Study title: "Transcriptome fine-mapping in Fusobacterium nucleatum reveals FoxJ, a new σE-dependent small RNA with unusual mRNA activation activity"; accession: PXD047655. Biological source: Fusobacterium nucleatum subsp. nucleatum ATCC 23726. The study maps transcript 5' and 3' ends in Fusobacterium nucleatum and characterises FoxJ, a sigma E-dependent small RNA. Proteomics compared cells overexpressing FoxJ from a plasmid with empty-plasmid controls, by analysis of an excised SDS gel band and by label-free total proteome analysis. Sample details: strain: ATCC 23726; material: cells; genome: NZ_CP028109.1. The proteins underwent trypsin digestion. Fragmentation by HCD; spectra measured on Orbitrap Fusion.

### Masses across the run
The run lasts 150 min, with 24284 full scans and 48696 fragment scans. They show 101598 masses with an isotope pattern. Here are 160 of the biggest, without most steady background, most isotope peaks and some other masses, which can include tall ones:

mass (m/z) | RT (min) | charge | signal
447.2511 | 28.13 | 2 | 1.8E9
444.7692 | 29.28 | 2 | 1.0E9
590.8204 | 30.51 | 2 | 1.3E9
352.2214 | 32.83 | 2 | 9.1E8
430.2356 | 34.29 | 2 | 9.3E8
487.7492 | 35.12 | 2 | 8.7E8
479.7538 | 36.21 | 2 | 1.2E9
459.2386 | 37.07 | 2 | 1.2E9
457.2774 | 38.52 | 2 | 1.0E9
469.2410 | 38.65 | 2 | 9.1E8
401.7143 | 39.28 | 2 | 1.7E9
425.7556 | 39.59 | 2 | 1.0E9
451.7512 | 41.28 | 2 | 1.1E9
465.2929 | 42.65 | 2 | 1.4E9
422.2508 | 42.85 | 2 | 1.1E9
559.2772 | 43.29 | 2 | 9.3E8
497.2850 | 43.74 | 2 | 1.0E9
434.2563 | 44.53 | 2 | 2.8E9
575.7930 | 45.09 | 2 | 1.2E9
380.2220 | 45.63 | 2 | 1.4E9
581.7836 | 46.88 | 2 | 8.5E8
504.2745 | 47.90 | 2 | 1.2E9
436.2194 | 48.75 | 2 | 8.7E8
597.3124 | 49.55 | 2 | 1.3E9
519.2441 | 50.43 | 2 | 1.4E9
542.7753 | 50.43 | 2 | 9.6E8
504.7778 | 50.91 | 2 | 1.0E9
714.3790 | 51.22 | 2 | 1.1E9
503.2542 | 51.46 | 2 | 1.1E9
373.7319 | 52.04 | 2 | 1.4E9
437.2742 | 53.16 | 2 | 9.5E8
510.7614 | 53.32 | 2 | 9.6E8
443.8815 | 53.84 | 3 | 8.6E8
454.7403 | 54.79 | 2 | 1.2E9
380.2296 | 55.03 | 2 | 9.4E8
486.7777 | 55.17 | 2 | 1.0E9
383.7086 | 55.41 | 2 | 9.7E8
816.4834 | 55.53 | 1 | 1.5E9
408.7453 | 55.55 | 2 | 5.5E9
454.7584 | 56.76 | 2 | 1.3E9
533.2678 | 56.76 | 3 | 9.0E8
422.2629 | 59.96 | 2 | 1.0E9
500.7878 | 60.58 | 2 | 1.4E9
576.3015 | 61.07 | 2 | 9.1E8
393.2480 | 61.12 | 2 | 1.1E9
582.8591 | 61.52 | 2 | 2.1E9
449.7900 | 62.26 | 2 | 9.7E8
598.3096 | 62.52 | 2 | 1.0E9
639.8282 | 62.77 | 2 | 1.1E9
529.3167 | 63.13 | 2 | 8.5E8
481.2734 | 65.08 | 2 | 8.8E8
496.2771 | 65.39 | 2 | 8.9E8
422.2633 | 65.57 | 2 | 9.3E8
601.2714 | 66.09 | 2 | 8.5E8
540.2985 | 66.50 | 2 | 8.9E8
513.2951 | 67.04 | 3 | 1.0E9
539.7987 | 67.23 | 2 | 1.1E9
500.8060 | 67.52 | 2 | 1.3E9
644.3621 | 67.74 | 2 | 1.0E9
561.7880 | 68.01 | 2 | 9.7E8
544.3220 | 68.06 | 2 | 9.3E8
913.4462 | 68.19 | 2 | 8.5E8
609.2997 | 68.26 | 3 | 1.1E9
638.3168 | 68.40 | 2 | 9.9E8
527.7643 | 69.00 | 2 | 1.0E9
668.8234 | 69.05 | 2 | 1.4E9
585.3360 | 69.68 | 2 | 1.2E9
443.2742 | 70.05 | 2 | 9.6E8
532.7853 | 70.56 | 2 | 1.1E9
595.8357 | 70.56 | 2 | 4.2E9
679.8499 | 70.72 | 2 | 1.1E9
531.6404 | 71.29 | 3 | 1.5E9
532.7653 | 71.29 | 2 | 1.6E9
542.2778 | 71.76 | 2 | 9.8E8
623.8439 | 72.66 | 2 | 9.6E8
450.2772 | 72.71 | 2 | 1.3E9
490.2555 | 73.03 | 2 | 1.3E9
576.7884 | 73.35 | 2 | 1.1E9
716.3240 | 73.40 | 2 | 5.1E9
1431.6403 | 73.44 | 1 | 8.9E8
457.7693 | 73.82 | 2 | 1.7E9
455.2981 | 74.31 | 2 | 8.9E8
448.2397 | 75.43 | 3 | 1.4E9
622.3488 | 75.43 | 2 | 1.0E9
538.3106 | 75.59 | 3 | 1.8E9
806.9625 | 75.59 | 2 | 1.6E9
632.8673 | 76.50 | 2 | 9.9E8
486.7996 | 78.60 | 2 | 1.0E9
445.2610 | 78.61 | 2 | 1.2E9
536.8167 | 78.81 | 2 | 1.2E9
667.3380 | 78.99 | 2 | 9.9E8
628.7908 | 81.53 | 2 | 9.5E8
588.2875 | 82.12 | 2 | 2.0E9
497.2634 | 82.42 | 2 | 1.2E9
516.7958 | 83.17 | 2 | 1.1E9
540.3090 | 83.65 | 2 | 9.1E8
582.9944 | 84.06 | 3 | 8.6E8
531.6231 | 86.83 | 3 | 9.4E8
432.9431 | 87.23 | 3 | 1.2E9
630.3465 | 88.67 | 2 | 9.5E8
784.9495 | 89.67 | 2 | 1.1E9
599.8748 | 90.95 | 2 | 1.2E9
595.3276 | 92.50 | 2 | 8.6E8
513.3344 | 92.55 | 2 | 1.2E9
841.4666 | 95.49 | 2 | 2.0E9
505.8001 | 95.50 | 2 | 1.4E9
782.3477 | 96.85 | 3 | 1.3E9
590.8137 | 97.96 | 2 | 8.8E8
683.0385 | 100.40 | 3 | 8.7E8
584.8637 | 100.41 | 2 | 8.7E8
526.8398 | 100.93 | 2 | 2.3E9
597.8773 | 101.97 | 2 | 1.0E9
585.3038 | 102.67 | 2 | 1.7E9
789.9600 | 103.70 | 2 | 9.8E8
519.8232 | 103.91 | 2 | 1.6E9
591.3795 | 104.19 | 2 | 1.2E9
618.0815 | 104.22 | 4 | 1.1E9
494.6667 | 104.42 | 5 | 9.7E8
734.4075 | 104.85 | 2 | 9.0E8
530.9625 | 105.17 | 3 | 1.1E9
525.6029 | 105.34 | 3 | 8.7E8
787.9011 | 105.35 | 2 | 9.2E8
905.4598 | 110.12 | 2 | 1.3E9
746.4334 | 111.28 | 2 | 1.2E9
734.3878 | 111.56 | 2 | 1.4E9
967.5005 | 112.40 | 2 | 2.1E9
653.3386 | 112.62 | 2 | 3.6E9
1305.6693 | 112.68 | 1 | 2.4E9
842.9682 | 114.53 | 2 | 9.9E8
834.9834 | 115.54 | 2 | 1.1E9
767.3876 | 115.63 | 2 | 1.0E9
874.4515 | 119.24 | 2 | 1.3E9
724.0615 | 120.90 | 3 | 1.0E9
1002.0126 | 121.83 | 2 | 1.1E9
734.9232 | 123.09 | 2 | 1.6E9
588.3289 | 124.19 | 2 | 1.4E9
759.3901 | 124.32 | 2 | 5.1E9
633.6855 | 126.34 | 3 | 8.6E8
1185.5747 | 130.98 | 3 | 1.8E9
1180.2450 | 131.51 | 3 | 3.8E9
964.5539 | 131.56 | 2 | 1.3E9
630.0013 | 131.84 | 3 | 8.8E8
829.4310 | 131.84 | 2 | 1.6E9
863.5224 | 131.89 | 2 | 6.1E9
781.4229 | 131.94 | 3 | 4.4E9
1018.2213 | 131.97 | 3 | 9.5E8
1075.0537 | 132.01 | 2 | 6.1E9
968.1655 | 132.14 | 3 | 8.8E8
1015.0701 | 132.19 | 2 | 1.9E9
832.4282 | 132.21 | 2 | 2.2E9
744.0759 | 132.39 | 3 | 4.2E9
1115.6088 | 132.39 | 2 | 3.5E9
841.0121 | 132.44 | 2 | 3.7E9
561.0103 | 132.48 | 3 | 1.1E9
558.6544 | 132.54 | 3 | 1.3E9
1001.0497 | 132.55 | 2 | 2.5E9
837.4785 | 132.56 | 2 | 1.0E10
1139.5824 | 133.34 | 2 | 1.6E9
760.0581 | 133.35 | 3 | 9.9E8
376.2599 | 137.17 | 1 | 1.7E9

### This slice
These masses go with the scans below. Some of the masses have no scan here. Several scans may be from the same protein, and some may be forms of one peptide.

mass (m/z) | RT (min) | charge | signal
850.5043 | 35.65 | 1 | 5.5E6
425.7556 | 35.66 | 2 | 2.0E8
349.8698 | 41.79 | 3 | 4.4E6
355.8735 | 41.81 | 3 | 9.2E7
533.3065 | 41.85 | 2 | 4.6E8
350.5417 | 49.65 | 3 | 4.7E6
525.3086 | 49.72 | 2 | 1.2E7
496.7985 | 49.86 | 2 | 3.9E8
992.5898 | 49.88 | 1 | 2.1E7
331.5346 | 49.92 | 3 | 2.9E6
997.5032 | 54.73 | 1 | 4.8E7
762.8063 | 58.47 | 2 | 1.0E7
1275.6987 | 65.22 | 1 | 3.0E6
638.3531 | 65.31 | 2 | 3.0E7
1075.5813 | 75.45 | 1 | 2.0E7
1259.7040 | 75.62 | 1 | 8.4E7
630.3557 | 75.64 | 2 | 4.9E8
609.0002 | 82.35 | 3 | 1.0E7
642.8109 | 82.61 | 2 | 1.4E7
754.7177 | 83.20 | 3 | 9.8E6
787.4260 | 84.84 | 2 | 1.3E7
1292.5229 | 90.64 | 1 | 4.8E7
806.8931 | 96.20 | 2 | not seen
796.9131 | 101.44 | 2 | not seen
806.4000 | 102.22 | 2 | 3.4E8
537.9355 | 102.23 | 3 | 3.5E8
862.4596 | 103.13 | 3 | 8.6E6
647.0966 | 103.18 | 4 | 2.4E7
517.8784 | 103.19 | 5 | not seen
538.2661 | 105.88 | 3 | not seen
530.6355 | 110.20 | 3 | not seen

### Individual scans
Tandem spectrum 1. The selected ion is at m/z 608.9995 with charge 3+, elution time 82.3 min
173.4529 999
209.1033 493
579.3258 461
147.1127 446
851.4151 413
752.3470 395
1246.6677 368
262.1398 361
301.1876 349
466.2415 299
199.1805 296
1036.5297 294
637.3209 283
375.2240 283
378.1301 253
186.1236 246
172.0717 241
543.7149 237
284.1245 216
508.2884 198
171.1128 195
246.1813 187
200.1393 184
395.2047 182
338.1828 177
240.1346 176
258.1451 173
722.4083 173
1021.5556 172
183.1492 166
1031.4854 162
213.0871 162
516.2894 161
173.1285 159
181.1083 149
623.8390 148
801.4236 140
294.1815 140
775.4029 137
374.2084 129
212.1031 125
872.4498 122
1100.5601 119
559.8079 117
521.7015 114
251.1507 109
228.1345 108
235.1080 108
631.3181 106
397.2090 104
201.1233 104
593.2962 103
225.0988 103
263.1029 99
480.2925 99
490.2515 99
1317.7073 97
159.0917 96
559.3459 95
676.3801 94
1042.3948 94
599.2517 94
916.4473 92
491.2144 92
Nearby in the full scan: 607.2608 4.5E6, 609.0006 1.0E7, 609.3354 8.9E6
Peak annotations:
ion	m/z
y1	147.11
b2	171.11
b3-H2O	240.13
b3	258.15
y2	262.14
SIH internal	338.18
y3	375.22
DFD internal	378.13
GSIH internal	395.20
a5	480.29
y4	490.25
DFDL internal	491.21
b5	508.29
b6	579.33
y11²⁺	623.84
y5	637.32
b7	676.38
y6	752.35
y7	851.42
y9	1036.53
y11	1246.67
y12	1317.71
Best candidate: LGSIHAPIGKVDFDLDK
Confidence: 99%
Lower-ranked matches: none close

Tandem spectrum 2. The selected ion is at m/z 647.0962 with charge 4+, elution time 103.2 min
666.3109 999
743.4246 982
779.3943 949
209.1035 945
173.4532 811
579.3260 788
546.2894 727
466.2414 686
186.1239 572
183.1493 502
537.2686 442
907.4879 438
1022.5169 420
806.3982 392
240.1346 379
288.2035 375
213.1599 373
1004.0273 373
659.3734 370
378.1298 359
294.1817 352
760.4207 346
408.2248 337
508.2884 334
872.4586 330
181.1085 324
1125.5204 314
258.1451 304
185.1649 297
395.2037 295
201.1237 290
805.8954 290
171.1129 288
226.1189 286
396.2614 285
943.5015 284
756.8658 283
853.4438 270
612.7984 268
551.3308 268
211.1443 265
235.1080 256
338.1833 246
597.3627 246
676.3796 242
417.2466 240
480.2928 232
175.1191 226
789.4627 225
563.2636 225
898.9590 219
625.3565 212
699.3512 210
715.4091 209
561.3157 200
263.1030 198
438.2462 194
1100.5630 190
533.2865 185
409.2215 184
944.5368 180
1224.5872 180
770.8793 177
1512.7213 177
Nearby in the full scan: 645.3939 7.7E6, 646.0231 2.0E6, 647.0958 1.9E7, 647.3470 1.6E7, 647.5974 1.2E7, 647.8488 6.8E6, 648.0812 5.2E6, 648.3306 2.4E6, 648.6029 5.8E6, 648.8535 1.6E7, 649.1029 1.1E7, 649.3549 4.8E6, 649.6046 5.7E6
Relative to scan 1, the neutral mass is about 760.38 Da heavier. The peaks in common include that scan's b2, b3, b5, b6 and b7. Moved by the same mass, divided by the ion's charge: that scan's y1 to 907.49 (y7 here), y2 to 1022.52 (y8 here), y6 to 1512.72 (y12 here), y11²⁺ to 1004.03 (y17²⁺ here).
Peak annotations:
ion	m/z
b2	171.11
b3-H2O	240.13
b3	258.15
y2	294.18
SIH internal	338.18
DFD internal	378.13
GSIH internal	395.20
PIGK internal	396.26
y3	408.22
SIHA internal	409.22
a5	480.29
b5	508.29
y4	537.27
a6	551.33
b6-H2O	561.32
b6	579.33
b13-H2O²⁺	659.37
y5	666.31
b7	676.38
y11²⁺	699.35
y12²⁺	756.87
y6	779.39
b8	789.46
y13²⁺	806.40
y15²⁺	898.96
y7	907.49
y17²⁺	1004.03
y8	1022.52
y12	1512.72
Best candidate: LGSIHAPIGKVDFDLDKIEENFK
Confidence: 99%
Lower-ranked matches: none close

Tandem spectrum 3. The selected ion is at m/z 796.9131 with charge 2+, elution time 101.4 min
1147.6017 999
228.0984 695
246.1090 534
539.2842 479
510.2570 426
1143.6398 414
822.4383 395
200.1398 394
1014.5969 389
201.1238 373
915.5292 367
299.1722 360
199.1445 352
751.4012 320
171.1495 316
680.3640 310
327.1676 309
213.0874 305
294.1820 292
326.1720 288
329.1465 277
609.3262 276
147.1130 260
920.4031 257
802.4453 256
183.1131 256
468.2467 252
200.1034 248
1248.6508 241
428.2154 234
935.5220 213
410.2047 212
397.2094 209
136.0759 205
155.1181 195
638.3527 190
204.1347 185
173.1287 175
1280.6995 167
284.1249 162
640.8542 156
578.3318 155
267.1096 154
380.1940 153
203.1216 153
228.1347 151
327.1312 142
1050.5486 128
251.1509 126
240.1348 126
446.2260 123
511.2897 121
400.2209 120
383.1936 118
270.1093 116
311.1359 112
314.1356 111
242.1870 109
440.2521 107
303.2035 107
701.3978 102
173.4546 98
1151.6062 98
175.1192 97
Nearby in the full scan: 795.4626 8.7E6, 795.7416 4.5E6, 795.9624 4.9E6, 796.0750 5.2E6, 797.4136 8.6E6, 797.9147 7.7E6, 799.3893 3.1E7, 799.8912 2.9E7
Peak annotations:
ion	m/z
y1	147.11
b3-H2O	228.10
b3	246.11
y2	294.18
TPD internal	314.14
PDI internal	326.17
b4-H2O	327.17
PDIA internal	397.21
b5-H2O	428.22
b5	446.23
PDIAA internal	468.25
y4	510.26
PDIAAA internal	539.28
y5	609.33
y6	680.36
y7	751.40
y8	822.44
y9	935.52
y10	1050.55
y11	1147.60
y12	1248.65
Best candidate: SGTVTPDIAAAVSEFK
Confidence: 99%
Lower-ranked matches: none close

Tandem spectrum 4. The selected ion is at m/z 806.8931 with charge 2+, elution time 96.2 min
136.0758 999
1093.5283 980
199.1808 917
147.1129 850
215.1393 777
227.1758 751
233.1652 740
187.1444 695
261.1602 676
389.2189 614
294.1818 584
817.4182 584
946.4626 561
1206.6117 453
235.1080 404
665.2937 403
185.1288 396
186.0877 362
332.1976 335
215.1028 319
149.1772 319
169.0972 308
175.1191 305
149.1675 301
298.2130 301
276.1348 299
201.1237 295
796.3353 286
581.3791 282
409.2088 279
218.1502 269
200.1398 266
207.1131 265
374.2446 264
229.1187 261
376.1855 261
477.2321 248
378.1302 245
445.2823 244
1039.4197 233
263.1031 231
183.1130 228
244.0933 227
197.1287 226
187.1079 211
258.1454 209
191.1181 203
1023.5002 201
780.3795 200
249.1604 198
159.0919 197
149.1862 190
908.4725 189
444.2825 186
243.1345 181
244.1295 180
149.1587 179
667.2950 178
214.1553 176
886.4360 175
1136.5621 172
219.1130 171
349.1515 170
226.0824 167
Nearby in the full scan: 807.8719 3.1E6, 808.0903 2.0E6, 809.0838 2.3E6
Peak annotations:
ion	m/z
y1	147.11
a2	187.11
b2	215.10
y2	294.18
y3	409.21
y5	667.30
y6	780.38
y7	908.47
y8	1023.50
Best candidate: VDFDLDKIEEN[Deamidated]FK
Confidence: 90%
Lower-ranked matches: none close

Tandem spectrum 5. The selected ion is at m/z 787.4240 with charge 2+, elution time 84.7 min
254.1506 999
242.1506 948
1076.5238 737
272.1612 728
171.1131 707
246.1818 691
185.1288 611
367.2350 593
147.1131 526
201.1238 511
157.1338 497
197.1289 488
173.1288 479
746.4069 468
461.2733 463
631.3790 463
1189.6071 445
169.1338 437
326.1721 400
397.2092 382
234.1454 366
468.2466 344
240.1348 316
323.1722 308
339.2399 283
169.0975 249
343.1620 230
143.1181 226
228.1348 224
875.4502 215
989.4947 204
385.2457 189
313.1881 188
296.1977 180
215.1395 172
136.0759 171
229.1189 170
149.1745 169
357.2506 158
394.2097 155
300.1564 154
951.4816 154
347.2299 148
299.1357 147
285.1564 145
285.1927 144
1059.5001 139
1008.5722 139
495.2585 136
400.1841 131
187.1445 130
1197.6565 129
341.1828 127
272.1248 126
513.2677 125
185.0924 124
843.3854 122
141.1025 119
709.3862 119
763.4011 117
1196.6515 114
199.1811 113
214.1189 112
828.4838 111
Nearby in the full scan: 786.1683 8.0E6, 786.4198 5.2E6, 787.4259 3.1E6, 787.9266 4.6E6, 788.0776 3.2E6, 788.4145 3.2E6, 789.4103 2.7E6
Peak annotations:
ion	m/z
GI-CO internal	143.12
y1	147.11
a2	157.13
GI internal	171.11
LS-CO internal	173.13
b2	185.13
LS internal	201.12
IN internal	228.13
y2	234.15
b3-H2O	254.15
b3	272.16
GIN internal	285.16
y3	347.23
a4	357.25
b4-H2O	367.24
b4	385.25
N[Deamidated]GIN internal	400.18
y4	461.27
y6	631.38
y7	746.41
y8	875.45
y9	989.49
y10-NH3	1059.50
y10	1076.52
y11	1189.61
Best candidate: ALSIISNEN[Deamidated]GINISK
Confidence: 99%
Lower-ranked matches: none close

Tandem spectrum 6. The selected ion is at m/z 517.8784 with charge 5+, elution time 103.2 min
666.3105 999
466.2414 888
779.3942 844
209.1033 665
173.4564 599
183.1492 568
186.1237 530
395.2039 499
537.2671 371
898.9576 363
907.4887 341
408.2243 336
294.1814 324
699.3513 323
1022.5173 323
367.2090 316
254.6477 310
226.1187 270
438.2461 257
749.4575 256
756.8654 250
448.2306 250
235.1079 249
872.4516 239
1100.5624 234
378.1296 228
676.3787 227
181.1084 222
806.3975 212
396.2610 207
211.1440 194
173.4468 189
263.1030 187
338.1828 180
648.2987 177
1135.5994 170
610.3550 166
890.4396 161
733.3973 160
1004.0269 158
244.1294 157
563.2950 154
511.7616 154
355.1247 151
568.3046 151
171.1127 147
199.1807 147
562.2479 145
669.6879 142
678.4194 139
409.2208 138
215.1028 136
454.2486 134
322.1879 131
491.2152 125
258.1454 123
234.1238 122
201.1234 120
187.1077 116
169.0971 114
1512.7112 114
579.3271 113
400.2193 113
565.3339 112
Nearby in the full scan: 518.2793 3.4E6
Same neutral mass as scan 2, at another charge and at about the same time. Shared peaks include scan 2's y7, y8, y11²⁺, y12, y12²⁺, y13²⁺, y15²⁺ and y17²⁺.
Peak annotations:
ion	m/z
AP internal	169.10
b2	171.11
HA-CO internal	181.11
PI-CO internal	183.15
GK internal	186.12
VD-CO internal	187.11
SI internal	201.12
HA internal	209.10
PI internal	211.14
VD internal	215.10
DF-CO internal	235.11
DK internal	244.13
b5²⁺	254.65
b3	258.15
DF internal	263.10
y2	294.18
IHA internal	322.19
SIH internal	338.18
DFD internal	378.13
GSIH internal	395.20
PIGK internal	396.26
GKVD internal	400.22
y3	408.22
SIHA internal	409.22
y7²⁺	454.25
DFDL internal	491.22
y8²⁺	511.76
y4	537.27
y9²⁺	568.30
b6	579.33
PIGKVD internal	610.36
y5-H2O	648.30
y5	666.31
y17³⁺	669.69
b7	676.38
y11²⁺	699.35
y12²⁺	756.87
y6	779.39
y13²⁺	806.40
y15-NH3²⁺	890.44
y15²⁺	898.96
y7	907.49
y17²⁺	1004.03
y8	1022.52
y9	1135.60
y12	1512.71
Best candidate: LGSIHAPIGKVDFDLDKIEENFK
Confidence: 99%
Lower-ranked matches: none close

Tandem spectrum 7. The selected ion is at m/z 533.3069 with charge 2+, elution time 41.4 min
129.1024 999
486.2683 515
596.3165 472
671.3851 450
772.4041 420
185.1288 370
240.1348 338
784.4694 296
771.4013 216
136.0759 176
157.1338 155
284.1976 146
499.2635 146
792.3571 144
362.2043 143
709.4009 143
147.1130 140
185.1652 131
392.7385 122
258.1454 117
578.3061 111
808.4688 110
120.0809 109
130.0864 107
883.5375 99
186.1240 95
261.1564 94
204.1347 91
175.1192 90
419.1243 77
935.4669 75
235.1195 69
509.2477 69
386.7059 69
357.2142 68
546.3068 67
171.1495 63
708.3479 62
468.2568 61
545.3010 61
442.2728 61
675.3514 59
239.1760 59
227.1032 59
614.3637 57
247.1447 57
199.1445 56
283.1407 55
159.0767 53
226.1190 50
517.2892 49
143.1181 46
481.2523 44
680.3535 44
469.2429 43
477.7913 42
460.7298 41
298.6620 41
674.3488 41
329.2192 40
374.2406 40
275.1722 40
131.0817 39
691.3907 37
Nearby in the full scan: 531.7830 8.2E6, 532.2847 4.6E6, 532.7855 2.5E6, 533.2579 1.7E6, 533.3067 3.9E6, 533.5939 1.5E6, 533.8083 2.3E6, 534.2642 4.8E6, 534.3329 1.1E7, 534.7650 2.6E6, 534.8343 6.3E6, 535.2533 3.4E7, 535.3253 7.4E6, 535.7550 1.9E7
Peak annotations:
ion	m/z
y1-H2O	129.10
y1-NH3	130.09
a2	131.08
y1	147.11
b2	159.08
y2-H2O	186.12
y2	204.13
b3-H2O	240.13
b3	258.15
y6²⁺	298.66
a4	329.22
b4	357.21
y4	362.20
y5-H2O	481.25
y5	499.26
y6-H2O	578.31
y6	596.32
y7-H2O	691.39
y7	709.40
y8	808.47
Best candidate: GTVVLPHGTGK
Confidence: 99%
Lower-ranked matches: none close

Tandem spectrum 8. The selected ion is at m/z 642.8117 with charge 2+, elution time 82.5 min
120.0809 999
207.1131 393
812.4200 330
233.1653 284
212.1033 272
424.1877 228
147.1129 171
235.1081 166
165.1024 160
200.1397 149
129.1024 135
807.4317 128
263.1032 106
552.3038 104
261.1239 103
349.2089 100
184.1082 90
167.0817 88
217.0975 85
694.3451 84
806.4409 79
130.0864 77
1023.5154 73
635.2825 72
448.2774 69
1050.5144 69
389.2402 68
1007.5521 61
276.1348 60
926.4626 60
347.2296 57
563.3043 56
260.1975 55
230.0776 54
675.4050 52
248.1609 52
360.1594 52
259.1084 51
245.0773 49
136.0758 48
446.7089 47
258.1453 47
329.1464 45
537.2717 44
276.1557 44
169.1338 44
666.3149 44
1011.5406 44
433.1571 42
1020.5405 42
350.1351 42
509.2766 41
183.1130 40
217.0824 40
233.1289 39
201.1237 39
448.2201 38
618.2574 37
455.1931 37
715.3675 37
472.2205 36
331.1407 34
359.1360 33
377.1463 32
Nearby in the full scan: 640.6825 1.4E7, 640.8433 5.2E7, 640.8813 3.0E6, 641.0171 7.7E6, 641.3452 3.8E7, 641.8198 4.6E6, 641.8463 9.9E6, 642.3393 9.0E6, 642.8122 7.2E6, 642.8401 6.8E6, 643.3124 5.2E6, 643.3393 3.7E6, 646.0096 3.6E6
Peak annotations:
ion	m/z
F immonium	120.08
y1-H2O	129.10
y1-NH3	130.09
y1	147.11
a2	207.11
b2-H2O	217.10
b2	235.11
y2	260.20
y3	347.23
b3	350.14
y6	675.41
y7	806.44
y9	1050.51
Best candidate: SFDEMTNLSLK
Confidence: 99%
Lower-ranked matches: none close
Apparently also in the isolation window: FIPNPYYIEK (2+, m/z 642.34): y2 276.16, y3 389.24, y4 552.30, y5 715.37, y6 812.42, y7 926.46, y8 1023.52

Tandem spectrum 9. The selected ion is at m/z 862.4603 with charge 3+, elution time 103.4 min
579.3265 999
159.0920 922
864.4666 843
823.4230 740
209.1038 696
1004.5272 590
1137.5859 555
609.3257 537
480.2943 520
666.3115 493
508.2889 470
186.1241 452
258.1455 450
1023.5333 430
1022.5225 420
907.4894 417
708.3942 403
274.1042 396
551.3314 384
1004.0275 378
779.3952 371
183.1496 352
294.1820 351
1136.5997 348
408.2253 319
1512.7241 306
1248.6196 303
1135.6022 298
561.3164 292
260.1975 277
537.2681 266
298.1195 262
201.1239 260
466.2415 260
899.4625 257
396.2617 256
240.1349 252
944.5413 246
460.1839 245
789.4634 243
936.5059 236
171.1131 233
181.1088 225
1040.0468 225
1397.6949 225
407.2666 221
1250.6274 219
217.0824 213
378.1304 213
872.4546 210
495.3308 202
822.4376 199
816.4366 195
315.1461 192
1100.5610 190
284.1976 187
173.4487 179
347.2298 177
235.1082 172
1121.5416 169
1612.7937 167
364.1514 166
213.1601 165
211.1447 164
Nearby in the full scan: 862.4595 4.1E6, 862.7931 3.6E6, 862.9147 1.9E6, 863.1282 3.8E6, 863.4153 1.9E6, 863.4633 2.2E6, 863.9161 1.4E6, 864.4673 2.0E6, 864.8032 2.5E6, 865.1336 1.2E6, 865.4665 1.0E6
The same neutral mass as scan 2, in a different charge state and at about the same time. Recurring here: that scan's y3, y4, y5, y6, y7, y8, y12 and y17²⁺.
Peak annotations:
ion	m/z
b2	171.11
b3-H2O	240.13
b3	258.15
y2	294.18
DFD internal	378.13
PIGK internal	396.26
y3	408.23
a5	480.29
PIGKV internal	495.33
b5	508.29
y4	537.27
a6	551.33
b6-H2O	561.32
b6	579.33
y5	666.31
y6	779.40
b8	789.46
y7	907.49
y17²⁺	1004.03
y17²⁺+i	1004.53
y8	1022.52
y8+i	1023.53
y9	1135.60
y9+i	1136.60
b21-H2O²⁺	1137.59
y10	1250.63
y11	1397.69
y12	1512.72
Best candidate: LGSIHAPIGKVDFDLDKIEENFK
Confidence: 99%
Lower-ranked matches: none close

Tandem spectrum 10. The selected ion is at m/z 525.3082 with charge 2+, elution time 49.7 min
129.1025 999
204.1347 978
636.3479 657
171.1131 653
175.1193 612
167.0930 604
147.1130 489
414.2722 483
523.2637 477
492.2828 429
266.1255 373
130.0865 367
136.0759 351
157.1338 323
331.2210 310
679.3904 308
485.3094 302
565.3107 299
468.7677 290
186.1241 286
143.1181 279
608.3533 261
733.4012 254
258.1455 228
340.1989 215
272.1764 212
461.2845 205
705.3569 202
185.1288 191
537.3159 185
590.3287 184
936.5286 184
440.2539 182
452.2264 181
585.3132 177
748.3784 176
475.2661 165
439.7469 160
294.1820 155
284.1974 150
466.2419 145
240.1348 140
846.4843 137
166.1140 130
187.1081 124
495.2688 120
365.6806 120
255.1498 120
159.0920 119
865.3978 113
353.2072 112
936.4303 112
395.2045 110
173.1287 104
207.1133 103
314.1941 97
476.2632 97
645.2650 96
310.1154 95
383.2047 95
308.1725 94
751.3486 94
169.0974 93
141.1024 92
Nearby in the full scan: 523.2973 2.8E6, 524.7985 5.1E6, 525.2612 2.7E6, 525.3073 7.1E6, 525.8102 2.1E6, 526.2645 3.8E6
Relative to scan 1, the neutral mass is about 775.37 Da lighter. The peaks in common include that scan's b2, b3 and y1.
Peak annotations:
ion	m/z
y1-H2O	129.10
y1-NH3	130.09
AP-CO internal	141.10
a2	143.12
y1	147.11
AP internal	169.10
b2	171.11
y2-H2O	186.12
y2-NH3	187.11
y2	204.13
b3-H2O	240.13
b3	258.15
H[Carbamidomethyl]A internal	266.13
IH[Carbamidomethyl] internal	308.17
y6²⁺	340.20
SIH[Carbamidomethyl] internal	395.20
y4	414.27
y8²⁺	440.25
GSIH[Carbamidomethyl] internal	452.23
SIH[Carbamidomethyl]A internal	466.24
y9²⁺	468.77
IH[Carbamidomethyl]AP internal	476.26
y5	485.31
a5	537.32
b5	565.31
a6	608.35
b6	636.35
y6	679.39
b7	733.40
b8	846.48
y9	936.53
Best candidate: LGSIH[Carbamidomethyl]APIGK
Confidence: 90%
Lower-ranked matches: none close

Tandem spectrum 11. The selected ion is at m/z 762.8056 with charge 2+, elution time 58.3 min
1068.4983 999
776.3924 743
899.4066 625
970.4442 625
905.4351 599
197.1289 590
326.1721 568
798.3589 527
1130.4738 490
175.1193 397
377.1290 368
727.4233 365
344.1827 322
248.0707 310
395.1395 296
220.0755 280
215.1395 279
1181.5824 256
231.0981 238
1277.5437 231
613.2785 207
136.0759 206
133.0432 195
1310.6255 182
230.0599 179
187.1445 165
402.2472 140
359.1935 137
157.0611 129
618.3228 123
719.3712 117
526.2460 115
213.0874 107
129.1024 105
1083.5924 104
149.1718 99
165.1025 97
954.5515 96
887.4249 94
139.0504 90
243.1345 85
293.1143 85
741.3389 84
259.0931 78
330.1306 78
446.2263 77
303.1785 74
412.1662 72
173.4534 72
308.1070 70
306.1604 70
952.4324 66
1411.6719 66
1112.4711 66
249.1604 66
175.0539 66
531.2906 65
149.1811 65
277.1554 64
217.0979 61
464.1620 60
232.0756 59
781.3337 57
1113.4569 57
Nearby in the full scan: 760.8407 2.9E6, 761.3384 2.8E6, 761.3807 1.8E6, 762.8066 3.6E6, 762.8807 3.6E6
Peak annotations:
ion	m/z
a1	133.04
Y immonium	136.08
y1	175.12
a2	220.08
b2-H2O	230.06
C[Carbamidomethyl]A internal	232.08
b2	248.07
y2	306.16
FC[Carbamidomethyl] internal	308.11
b3-H2O	377.13
b3	395.14
y4	526.25
y5	613.28
y6	741.34
y7-NH3	781.33
y7	798.36
y8	899.41
y9-H2O	952.43
y9	970.44
y10-H2O	1112.47
y10-NH3	1113.46
y10	1130.47
y11	1277.54
Best candidate: C[Carbamidomethyl]SFC[Carbamidomethyl]ATGQSGYMR
Confidence: 99%
Lower-ranked matches: none close
Apparently also in the isolation window: ITEIYEGTSEVQR (2+, m/z 762.88): b2 215.14, y2 303.18, b3 344.18, y3 402.25, y4 531.29, y5 618.32, y6 719.37, y7 776.39, y8 905.44, y9 1068.50, y10 1181.58, y11 1310.63, y12 1411.67

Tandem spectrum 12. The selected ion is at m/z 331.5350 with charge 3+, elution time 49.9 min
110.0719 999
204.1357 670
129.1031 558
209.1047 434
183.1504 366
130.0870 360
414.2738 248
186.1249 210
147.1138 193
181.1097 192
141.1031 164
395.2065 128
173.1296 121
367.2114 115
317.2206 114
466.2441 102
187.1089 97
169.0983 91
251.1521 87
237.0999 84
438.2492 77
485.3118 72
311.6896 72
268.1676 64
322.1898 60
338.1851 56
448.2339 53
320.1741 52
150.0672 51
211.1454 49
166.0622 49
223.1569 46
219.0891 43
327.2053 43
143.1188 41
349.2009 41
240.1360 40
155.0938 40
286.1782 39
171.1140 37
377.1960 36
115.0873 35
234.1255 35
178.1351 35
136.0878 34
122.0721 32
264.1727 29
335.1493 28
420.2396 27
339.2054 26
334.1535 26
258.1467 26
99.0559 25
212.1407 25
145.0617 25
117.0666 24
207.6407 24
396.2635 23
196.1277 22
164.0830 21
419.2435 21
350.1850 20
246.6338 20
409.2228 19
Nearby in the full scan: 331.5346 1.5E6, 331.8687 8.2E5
Relative to scan 10, this peptide measures about 57.02 Da lighter. Shared peaks include scan 10's b2, b3, y1, y2, y4 and y5. Shifted by that mass, divided by the ion's charge: that scan's y6²⁺ to 311.69.
Peak annotations:
ion	m/z
H immonium	110.07
GS-CO internal	117.07
y1-H2O	129.10
y1-NH3	130.09
AP-CO internal	141.10
a2	143.12
GS internal	145.06
y1	147.11
AP internal	169.10
b2	171.11
HA-CO internal	181.11
PI-CO internal	183.15
y2-H2O	186.12
y2-NH3	187.11
y2	204.14
y4²⁺	207.64
HA internal	209.10
PI internal	211.15
IH-CO internal	223.16
b3-H2O	240.14
IH internal	251.15
b3	258.15
PIG internal	268.17
y6²⁺	311.69
y3	317.22
SIH-H2O internal	320.17
IHA internal	322.19
SIH internal	338.19
APIG internal	339.21
GSIH internal	395.21
y4-H2O	396.26
SIHA internal	409.22
y4	414.27
IHAP internal	419.24
y5	485.31
Best candidate: LGSIHAPIGK
Confidence: 99%
Lower-ranked matches: none close

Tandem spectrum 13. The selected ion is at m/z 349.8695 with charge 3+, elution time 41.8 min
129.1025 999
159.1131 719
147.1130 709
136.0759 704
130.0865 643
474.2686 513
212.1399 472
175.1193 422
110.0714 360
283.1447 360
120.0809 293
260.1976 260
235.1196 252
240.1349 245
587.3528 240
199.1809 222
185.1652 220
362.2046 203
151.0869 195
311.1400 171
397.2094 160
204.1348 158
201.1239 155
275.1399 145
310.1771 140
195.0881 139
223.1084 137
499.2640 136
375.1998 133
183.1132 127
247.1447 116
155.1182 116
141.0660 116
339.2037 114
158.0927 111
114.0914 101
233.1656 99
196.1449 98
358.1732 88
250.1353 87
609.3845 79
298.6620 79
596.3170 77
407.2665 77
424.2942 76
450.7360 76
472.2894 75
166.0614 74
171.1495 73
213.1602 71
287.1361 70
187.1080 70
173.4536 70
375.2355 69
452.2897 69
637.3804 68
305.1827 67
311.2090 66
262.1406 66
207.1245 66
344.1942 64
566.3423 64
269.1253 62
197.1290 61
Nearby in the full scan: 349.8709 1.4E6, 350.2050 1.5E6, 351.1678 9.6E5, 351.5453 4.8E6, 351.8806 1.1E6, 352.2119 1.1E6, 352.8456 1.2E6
Compared with scan 7, this peptide measures about 18.01 Da lighter. Recurring here: that scan's y1, y2, y4, y5, y6 and y6²⁺. Moved by the same mass: that scan's b2 to 141.07, b3 to 240.13, b4 to 339.20.
Peak annotations:
ion	m/z
H immonium	110.07
y1-H2O	129.10
y1-NH3	130.09
b2	141.07
y1	147.11
y2-NH3	187.11
y2	204.13
a3	212.14
b3	240.13
y5²⁺	250.14
y6²⁺	298.66
y3	305.18
a4	311.21
b4	339.20
prec-NH3³⁺	344.19
y4	362.20
a5	424.29
b5	452.29
y5	499.26
y6	596.32
Best candidate: GT[Dehydrated]VVLPHGTGK
Confidence: 85%
Lower-ranked matches: none close

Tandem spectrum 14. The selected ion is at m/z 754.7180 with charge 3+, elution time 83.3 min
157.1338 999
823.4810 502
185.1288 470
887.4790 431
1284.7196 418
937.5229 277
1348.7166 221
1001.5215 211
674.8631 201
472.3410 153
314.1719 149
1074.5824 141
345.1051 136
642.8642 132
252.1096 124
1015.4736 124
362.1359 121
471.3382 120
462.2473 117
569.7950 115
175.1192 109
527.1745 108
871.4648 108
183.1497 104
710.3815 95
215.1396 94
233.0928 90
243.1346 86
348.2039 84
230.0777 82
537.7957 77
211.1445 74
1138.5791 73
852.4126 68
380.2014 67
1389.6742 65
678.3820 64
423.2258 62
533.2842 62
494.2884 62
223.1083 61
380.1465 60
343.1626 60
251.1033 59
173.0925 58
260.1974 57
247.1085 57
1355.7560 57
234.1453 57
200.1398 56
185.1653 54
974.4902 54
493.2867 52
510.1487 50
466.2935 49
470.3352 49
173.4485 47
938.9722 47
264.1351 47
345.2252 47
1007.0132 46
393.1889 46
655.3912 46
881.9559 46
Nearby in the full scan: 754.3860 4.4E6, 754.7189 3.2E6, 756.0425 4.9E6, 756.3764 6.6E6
Peak annotations: no ion series assigned
Best candidate: none found

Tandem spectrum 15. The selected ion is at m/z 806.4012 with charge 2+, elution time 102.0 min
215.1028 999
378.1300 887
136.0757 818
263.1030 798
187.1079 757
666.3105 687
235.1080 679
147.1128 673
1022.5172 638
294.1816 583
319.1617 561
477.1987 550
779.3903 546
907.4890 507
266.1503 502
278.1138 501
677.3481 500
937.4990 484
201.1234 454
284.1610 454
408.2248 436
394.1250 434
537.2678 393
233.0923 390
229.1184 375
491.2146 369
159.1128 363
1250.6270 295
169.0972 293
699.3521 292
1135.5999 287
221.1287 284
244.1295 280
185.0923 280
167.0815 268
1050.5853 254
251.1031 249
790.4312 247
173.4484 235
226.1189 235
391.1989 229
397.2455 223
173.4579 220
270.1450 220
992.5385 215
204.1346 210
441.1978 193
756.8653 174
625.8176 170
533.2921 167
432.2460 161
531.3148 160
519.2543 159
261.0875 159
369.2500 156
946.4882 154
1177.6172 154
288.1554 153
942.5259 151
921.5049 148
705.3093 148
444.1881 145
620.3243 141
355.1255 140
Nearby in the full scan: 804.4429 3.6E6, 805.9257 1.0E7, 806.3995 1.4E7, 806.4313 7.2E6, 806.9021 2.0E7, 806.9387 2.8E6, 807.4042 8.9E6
Against scan 4, this peptide measures about 0.98 Da lighter. The peaks in common include scan 4's b2, y1 and y2. Shifted by that mass: that scan's y3 to 408.22, y5 to 666.31, y6 to 779.39, y7 to 907.49, y8 to 1022.52.
Peak annotations:
ion	m/z
y1	147.11
a2	187.11
b2	215.10
y2	294.18
DFD internal	378.13
y3-NH3	391.20
y3	408.22
b4	477.20
DFDL internal	491.21
y4-H2O	519.25
y4	537.27
y10²⁺	625.82
y5	666.31
y11²⁺	699.35
b6	705.31
y12²⁺	756.87
y6	779.39
y7	907.49
b8	946.49
y8	1022.52
y9	1135.60
y10	1250.63
Best candidate: VDFDLDKIEENFK
Confidence: 99%
Lower-ranked matches: none close

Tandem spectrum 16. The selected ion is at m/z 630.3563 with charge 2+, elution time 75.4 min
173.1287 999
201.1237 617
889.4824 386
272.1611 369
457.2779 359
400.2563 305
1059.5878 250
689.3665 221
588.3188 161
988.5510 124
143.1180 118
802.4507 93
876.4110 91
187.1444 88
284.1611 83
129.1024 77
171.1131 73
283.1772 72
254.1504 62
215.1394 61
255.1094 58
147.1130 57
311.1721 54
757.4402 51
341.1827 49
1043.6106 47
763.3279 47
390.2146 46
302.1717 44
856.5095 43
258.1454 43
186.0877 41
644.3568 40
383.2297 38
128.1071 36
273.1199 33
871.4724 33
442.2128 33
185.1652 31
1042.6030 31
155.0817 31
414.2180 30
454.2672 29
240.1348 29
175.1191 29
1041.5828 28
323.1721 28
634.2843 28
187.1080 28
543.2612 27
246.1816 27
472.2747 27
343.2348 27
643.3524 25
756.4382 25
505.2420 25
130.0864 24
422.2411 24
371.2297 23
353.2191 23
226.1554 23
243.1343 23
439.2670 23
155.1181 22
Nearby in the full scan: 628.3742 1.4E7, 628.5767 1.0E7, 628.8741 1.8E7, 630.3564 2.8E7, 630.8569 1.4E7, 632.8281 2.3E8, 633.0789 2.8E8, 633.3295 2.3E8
Peak annotations:
ion	m/z
y1-H2O	129.10
y1-NH3	130.09
VA-CO internal	143.12
y1	147.11
GP internal	155.08
VA internal	171.11
a2	173.13
VS internal	187.11
LT-CO internal	187.14
b2	201.12
LT internal	215.14
AVS-H2O internal	240.13
y2	246.18
b3-H2O	254.15
AVS internal	258.15
b3	272.16
SLT-H2O internal	284.16
SLT internal	302.17
GPGV internal	311.17
a4	343.23
b4-H2O	353.22
b4	371.23
y4-NH3	383.23
y4	400.26
y5	457.28
y6	588.32
y7	689.37
y8	802.45
y9-H2O	871.47
y9	889.48
y10	988.55
y11-H2O	1041.58
y11	1059.59
Best candidate: TVAVSLTMGPGVK
Confidence: 99%
Lower-ranked matches: none close

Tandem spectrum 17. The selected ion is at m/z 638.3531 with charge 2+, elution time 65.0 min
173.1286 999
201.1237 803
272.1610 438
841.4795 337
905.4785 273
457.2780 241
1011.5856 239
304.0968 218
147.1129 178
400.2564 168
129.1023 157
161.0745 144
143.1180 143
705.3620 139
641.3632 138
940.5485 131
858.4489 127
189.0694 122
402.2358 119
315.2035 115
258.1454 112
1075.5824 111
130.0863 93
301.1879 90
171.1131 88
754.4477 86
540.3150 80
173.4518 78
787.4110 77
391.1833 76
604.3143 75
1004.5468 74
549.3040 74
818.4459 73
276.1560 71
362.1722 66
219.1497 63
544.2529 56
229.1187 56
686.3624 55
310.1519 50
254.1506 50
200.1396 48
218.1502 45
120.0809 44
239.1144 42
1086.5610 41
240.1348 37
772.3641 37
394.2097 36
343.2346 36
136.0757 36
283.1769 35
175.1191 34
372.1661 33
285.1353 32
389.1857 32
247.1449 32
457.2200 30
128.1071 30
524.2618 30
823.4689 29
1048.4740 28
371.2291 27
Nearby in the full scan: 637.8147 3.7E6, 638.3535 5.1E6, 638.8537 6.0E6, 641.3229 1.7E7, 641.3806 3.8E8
Relative to scan 16, this peptide measures about 15.99 Da heavier. The peaks in common include scan 16's b2, b3, b4, y1, y4 and y5. Moved by the same mass: scan 16's y6 to 604.31, y7 to 705.36, y8 to 818.45, y9 to 905.48, y10 to 1004.55.
Peak annotations:
ion	m/z
y1-H2O	129.10
y1-NH3	130.09
VA-CO internal	143.12
y1	147.11
VA internal	171.11
a2	173.13
b2	201.12
AVS-H2O internal	240.13
b3-H2O	254.15
AVS internal	258.15
b3	272.16
a4	343.23
LTM[Oxidation] internal	362.17
b4	371.23
y4	400.26
y5	457.28
y6-CH4SO	540.32
y6	604.31
y7-CH4SO	641.36
y7	705.36
y8-CH4SO	754.45
y8	818.45
y9-CH4SO	841.48
b9-H2O	858.45
y9	905.48
y10-CH4SO	940.55
y10	1004.55
y11-CH4SO	1011.59
y11	1075.58
Best candidate: TVAVSLTM[Oxidation]GPGVK
Confidence: 99%
Lower-ranked matches: none close
Apparently also in the isolation window: GMDIATHFSPAK (2+, m/z 637.81): b2 189.07, y2 218.15, b3 304.10, y3 315.20, y4 402.24, y5 549.30, y6 686.36, y7 787.41, y10 1086.56

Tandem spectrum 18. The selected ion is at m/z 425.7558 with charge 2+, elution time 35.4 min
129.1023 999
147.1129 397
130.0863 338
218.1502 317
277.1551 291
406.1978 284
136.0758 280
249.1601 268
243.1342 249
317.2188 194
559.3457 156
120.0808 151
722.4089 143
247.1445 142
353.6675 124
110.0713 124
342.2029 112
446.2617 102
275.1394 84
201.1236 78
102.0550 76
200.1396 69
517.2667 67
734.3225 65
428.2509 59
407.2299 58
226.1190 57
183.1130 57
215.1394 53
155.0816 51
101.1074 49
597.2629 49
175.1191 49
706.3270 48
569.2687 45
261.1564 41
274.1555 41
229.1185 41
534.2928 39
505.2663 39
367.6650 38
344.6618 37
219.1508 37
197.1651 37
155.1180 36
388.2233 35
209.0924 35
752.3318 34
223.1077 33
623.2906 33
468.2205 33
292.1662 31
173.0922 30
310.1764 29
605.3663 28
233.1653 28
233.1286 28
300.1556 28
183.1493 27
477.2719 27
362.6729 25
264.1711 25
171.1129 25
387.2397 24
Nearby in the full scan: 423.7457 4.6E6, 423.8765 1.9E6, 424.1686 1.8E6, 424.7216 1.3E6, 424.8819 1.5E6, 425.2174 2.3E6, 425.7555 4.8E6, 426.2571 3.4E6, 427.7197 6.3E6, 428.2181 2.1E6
Peak annotations:
ion	m/z
a1	101.11
E immonium	102.06
y1-H2O	129.10
y1-NH3	130.09
Y immonium	136.08
y1	147.11
y2-H2O	200.14
y2-NH3	201.12
y2	218.15
y2+i	219.15
a2	264.17
b2-H2O	274.16
b2-NH3	275.14
b2	292.17
EVA internal	300.16
y3	317.22
LEV internal	342.20
b3-H2O	387.24
b3-NH3	388.22
YLE internal	406.20
y4-H2O	428.25
y4	446.26
YLEV internal	505.27
b4-NH3	517.27
b4	534.29
y5	559.35
y6	722.41
Best candidate: KYLEVAK
Confidence: 99%
Lower-ranked matches: none close

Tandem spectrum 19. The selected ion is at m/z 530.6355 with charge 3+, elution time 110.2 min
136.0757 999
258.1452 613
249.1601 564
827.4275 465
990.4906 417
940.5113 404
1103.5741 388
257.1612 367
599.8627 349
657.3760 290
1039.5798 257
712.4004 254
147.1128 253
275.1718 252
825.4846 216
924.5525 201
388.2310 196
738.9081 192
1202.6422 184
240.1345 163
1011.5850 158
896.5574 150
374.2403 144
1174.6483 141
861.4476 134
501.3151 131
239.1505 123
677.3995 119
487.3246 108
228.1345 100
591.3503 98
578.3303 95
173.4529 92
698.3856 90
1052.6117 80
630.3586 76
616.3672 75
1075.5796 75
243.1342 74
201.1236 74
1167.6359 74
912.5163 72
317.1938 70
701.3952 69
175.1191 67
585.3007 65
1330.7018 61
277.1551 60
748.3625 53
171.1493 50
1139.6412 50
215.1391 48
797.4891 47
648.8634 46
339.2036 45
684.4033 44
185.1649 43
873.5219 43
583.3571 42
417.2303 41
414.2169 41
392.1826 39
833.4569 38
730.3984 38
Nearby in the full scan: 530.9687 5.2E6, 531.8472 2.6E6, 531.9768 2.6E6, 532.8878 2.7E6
Peak annotations:
ion	m/z
Y immonium	136.08
y1	147.11
LE-CO internal	215.14
VQ internal	228.13
LE internal	243.13
a2	249.16
y2-H2O	257.16
y2-NH3	258.15
y2	275.17
b2	277.16
y3	374.24
b3	392.18
y4	487.32
y10-NH3²⁺	591.35
y10²⁺	599.86
y5	616.37
y11-NH3²⁺	648.86
y11²⁺	657.38
y12-NH3²⁺	730.40
y12²⁺	738.91
a7	833.46
b7	861.45
a9	1075.58
b9	1103.57
Best candidate: LYDIREALELVQK
Confidence: 99%
Lower-ranked matches: none close

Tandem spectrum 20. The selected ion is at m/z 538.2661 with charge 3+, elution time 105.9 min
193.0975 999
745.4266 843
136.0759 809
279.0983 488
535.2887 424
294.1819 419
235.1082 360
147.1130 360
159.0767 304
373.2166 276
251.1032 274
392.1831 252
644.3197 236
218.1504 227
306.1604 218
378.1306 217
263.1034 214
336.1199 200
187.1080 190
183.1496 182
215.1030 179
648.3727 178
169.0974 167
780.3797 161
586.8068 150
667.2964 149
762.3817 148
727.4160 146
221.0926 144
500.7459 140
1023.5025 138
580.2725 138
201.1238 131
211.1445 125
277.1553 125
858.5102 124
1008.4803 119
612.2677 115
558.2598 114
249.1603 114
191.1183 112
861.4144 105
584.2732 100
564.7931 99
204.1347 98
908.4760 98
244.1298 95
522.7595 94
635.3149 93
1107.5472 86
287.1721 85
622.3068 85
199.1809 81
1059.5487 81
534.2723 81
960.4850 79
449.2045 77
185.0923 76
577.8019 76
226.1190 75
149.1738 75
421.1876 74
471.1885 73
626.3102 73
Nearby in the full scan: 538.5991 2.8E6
Same neutral mass as scan 4, in a different charge state, but 10 min later. Shared peaks include scan 4's b2, y1, y2, y5, y6, y7 and y8.
Peak annotations:
ion	m/z
y1	147.11
a2	187.11
b2	215.10
y2-NH3	277.16
y2	294.18
y3-NH3	392.18
y10²⁺	626.31
y5	667.30
y6	780.38
y7	908.48
y8	1023.50
Best candidate: VDFDLDKIEEN[Deamidated]FK
Confidence: 98%
Lower-ranked matches: none close

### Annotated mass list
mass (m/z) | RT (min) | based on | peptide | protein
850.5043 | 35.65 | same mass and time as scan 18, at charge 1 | KYLEVAK | rplA
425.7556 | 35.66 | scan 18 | KYLEVAK | rplA
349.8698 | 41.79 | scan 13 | GT[Dehydrated]VVLPHGTGK | rplA
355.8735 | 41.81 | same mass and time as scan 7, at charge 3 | GTVVLPHGTGK | rplA
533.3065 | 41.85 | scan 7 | GTVVLPHGTGK | rplA
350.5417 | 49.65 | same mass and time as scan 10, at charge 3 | LGSIH[Carbamidomethyl]APIGK | rplA
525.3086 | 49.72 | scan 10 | LGSIH[Carbamidomethyl]APIGK | rplA
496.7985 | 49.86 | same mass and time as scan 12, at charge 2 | LGSIHAPIGK | rplA
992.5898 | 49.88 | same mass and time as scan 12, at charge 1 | LGSIHAPIGK | rplA
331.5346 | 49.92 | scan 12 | LGSIHAPIGK | rplA
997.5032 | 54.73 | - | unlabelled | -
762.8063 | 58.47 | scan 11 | C[Carbamidomethyl]SFC[Carbamidomethyl]ATGQSGYMR | rlmN
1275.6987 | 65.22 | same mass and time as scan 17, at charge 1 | TVAVSLTM[Oxidation]GPGVK | rplA
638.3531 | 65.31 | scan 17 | TVAVSLTM[Oxidation]GPGVK | rplA
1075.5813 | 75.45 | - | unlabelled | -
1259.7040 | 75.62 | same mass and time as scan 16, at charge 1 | TVAVSLTMGPGVK | rplA
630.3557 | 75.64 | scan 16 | TVAVSLTMGPGVK | rplA
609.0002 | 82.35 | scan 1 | LGSIHAPIGKVDFDLDK | rplA
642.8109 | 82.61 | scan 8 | SFDEMTNLSLK | rlmN
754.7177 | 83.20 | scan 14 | unlabelled | -
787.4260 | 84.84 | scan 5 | ALSIISNEN[Deamidated]GINISK | rlmN
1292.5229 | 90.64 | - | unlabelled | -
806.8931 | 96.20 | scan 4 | VDFDLDKIEEN[Deamidated]FK | rplA
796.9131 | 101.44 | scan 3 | SGTVTPDIAAAVSEFK | rplA
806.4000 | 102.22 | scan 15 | VDFDLDKIEENFK | rplA
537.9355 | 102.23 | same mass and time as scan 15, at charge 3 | VDFDLDKIEENFK | rplA
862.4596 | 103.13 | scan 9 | LGSIHAPIGKVDFDLDKIEENFK | rplA
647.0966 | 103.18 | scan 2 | LGSIHAPIGKVDFDLDKIEENFK | rplA
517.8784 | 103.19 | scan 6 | LGSIHAPIGKVDFDLDKIEENFK | rplA
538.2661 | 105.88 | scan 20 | VDFDLDKIEEN[Deamidated]FK | rplA
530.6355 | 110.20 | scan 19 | LYDIREALELVQK | rplA

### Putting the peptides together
- Scans 1, 2, 3, 4, 6, 7, 9, 10, 12, 13, 15, 16, 17, 18, 19 and 20: 9 peptides of Large ribosomal subunit protein uL1 (rplA, Q8RHI3). These scans cover residues 8-14, 21-33, 62-72, 143-158, 169-191 and 212-224 of its 235 residues.
- Scans 5, 8 and 11: 3 peptides of Probable dual-specificity RNA methyltransferase RlmN (rlmN, Q8RFZ9). These scans cover residues 44-54, 125-137 and 183-197 of its 358 residues.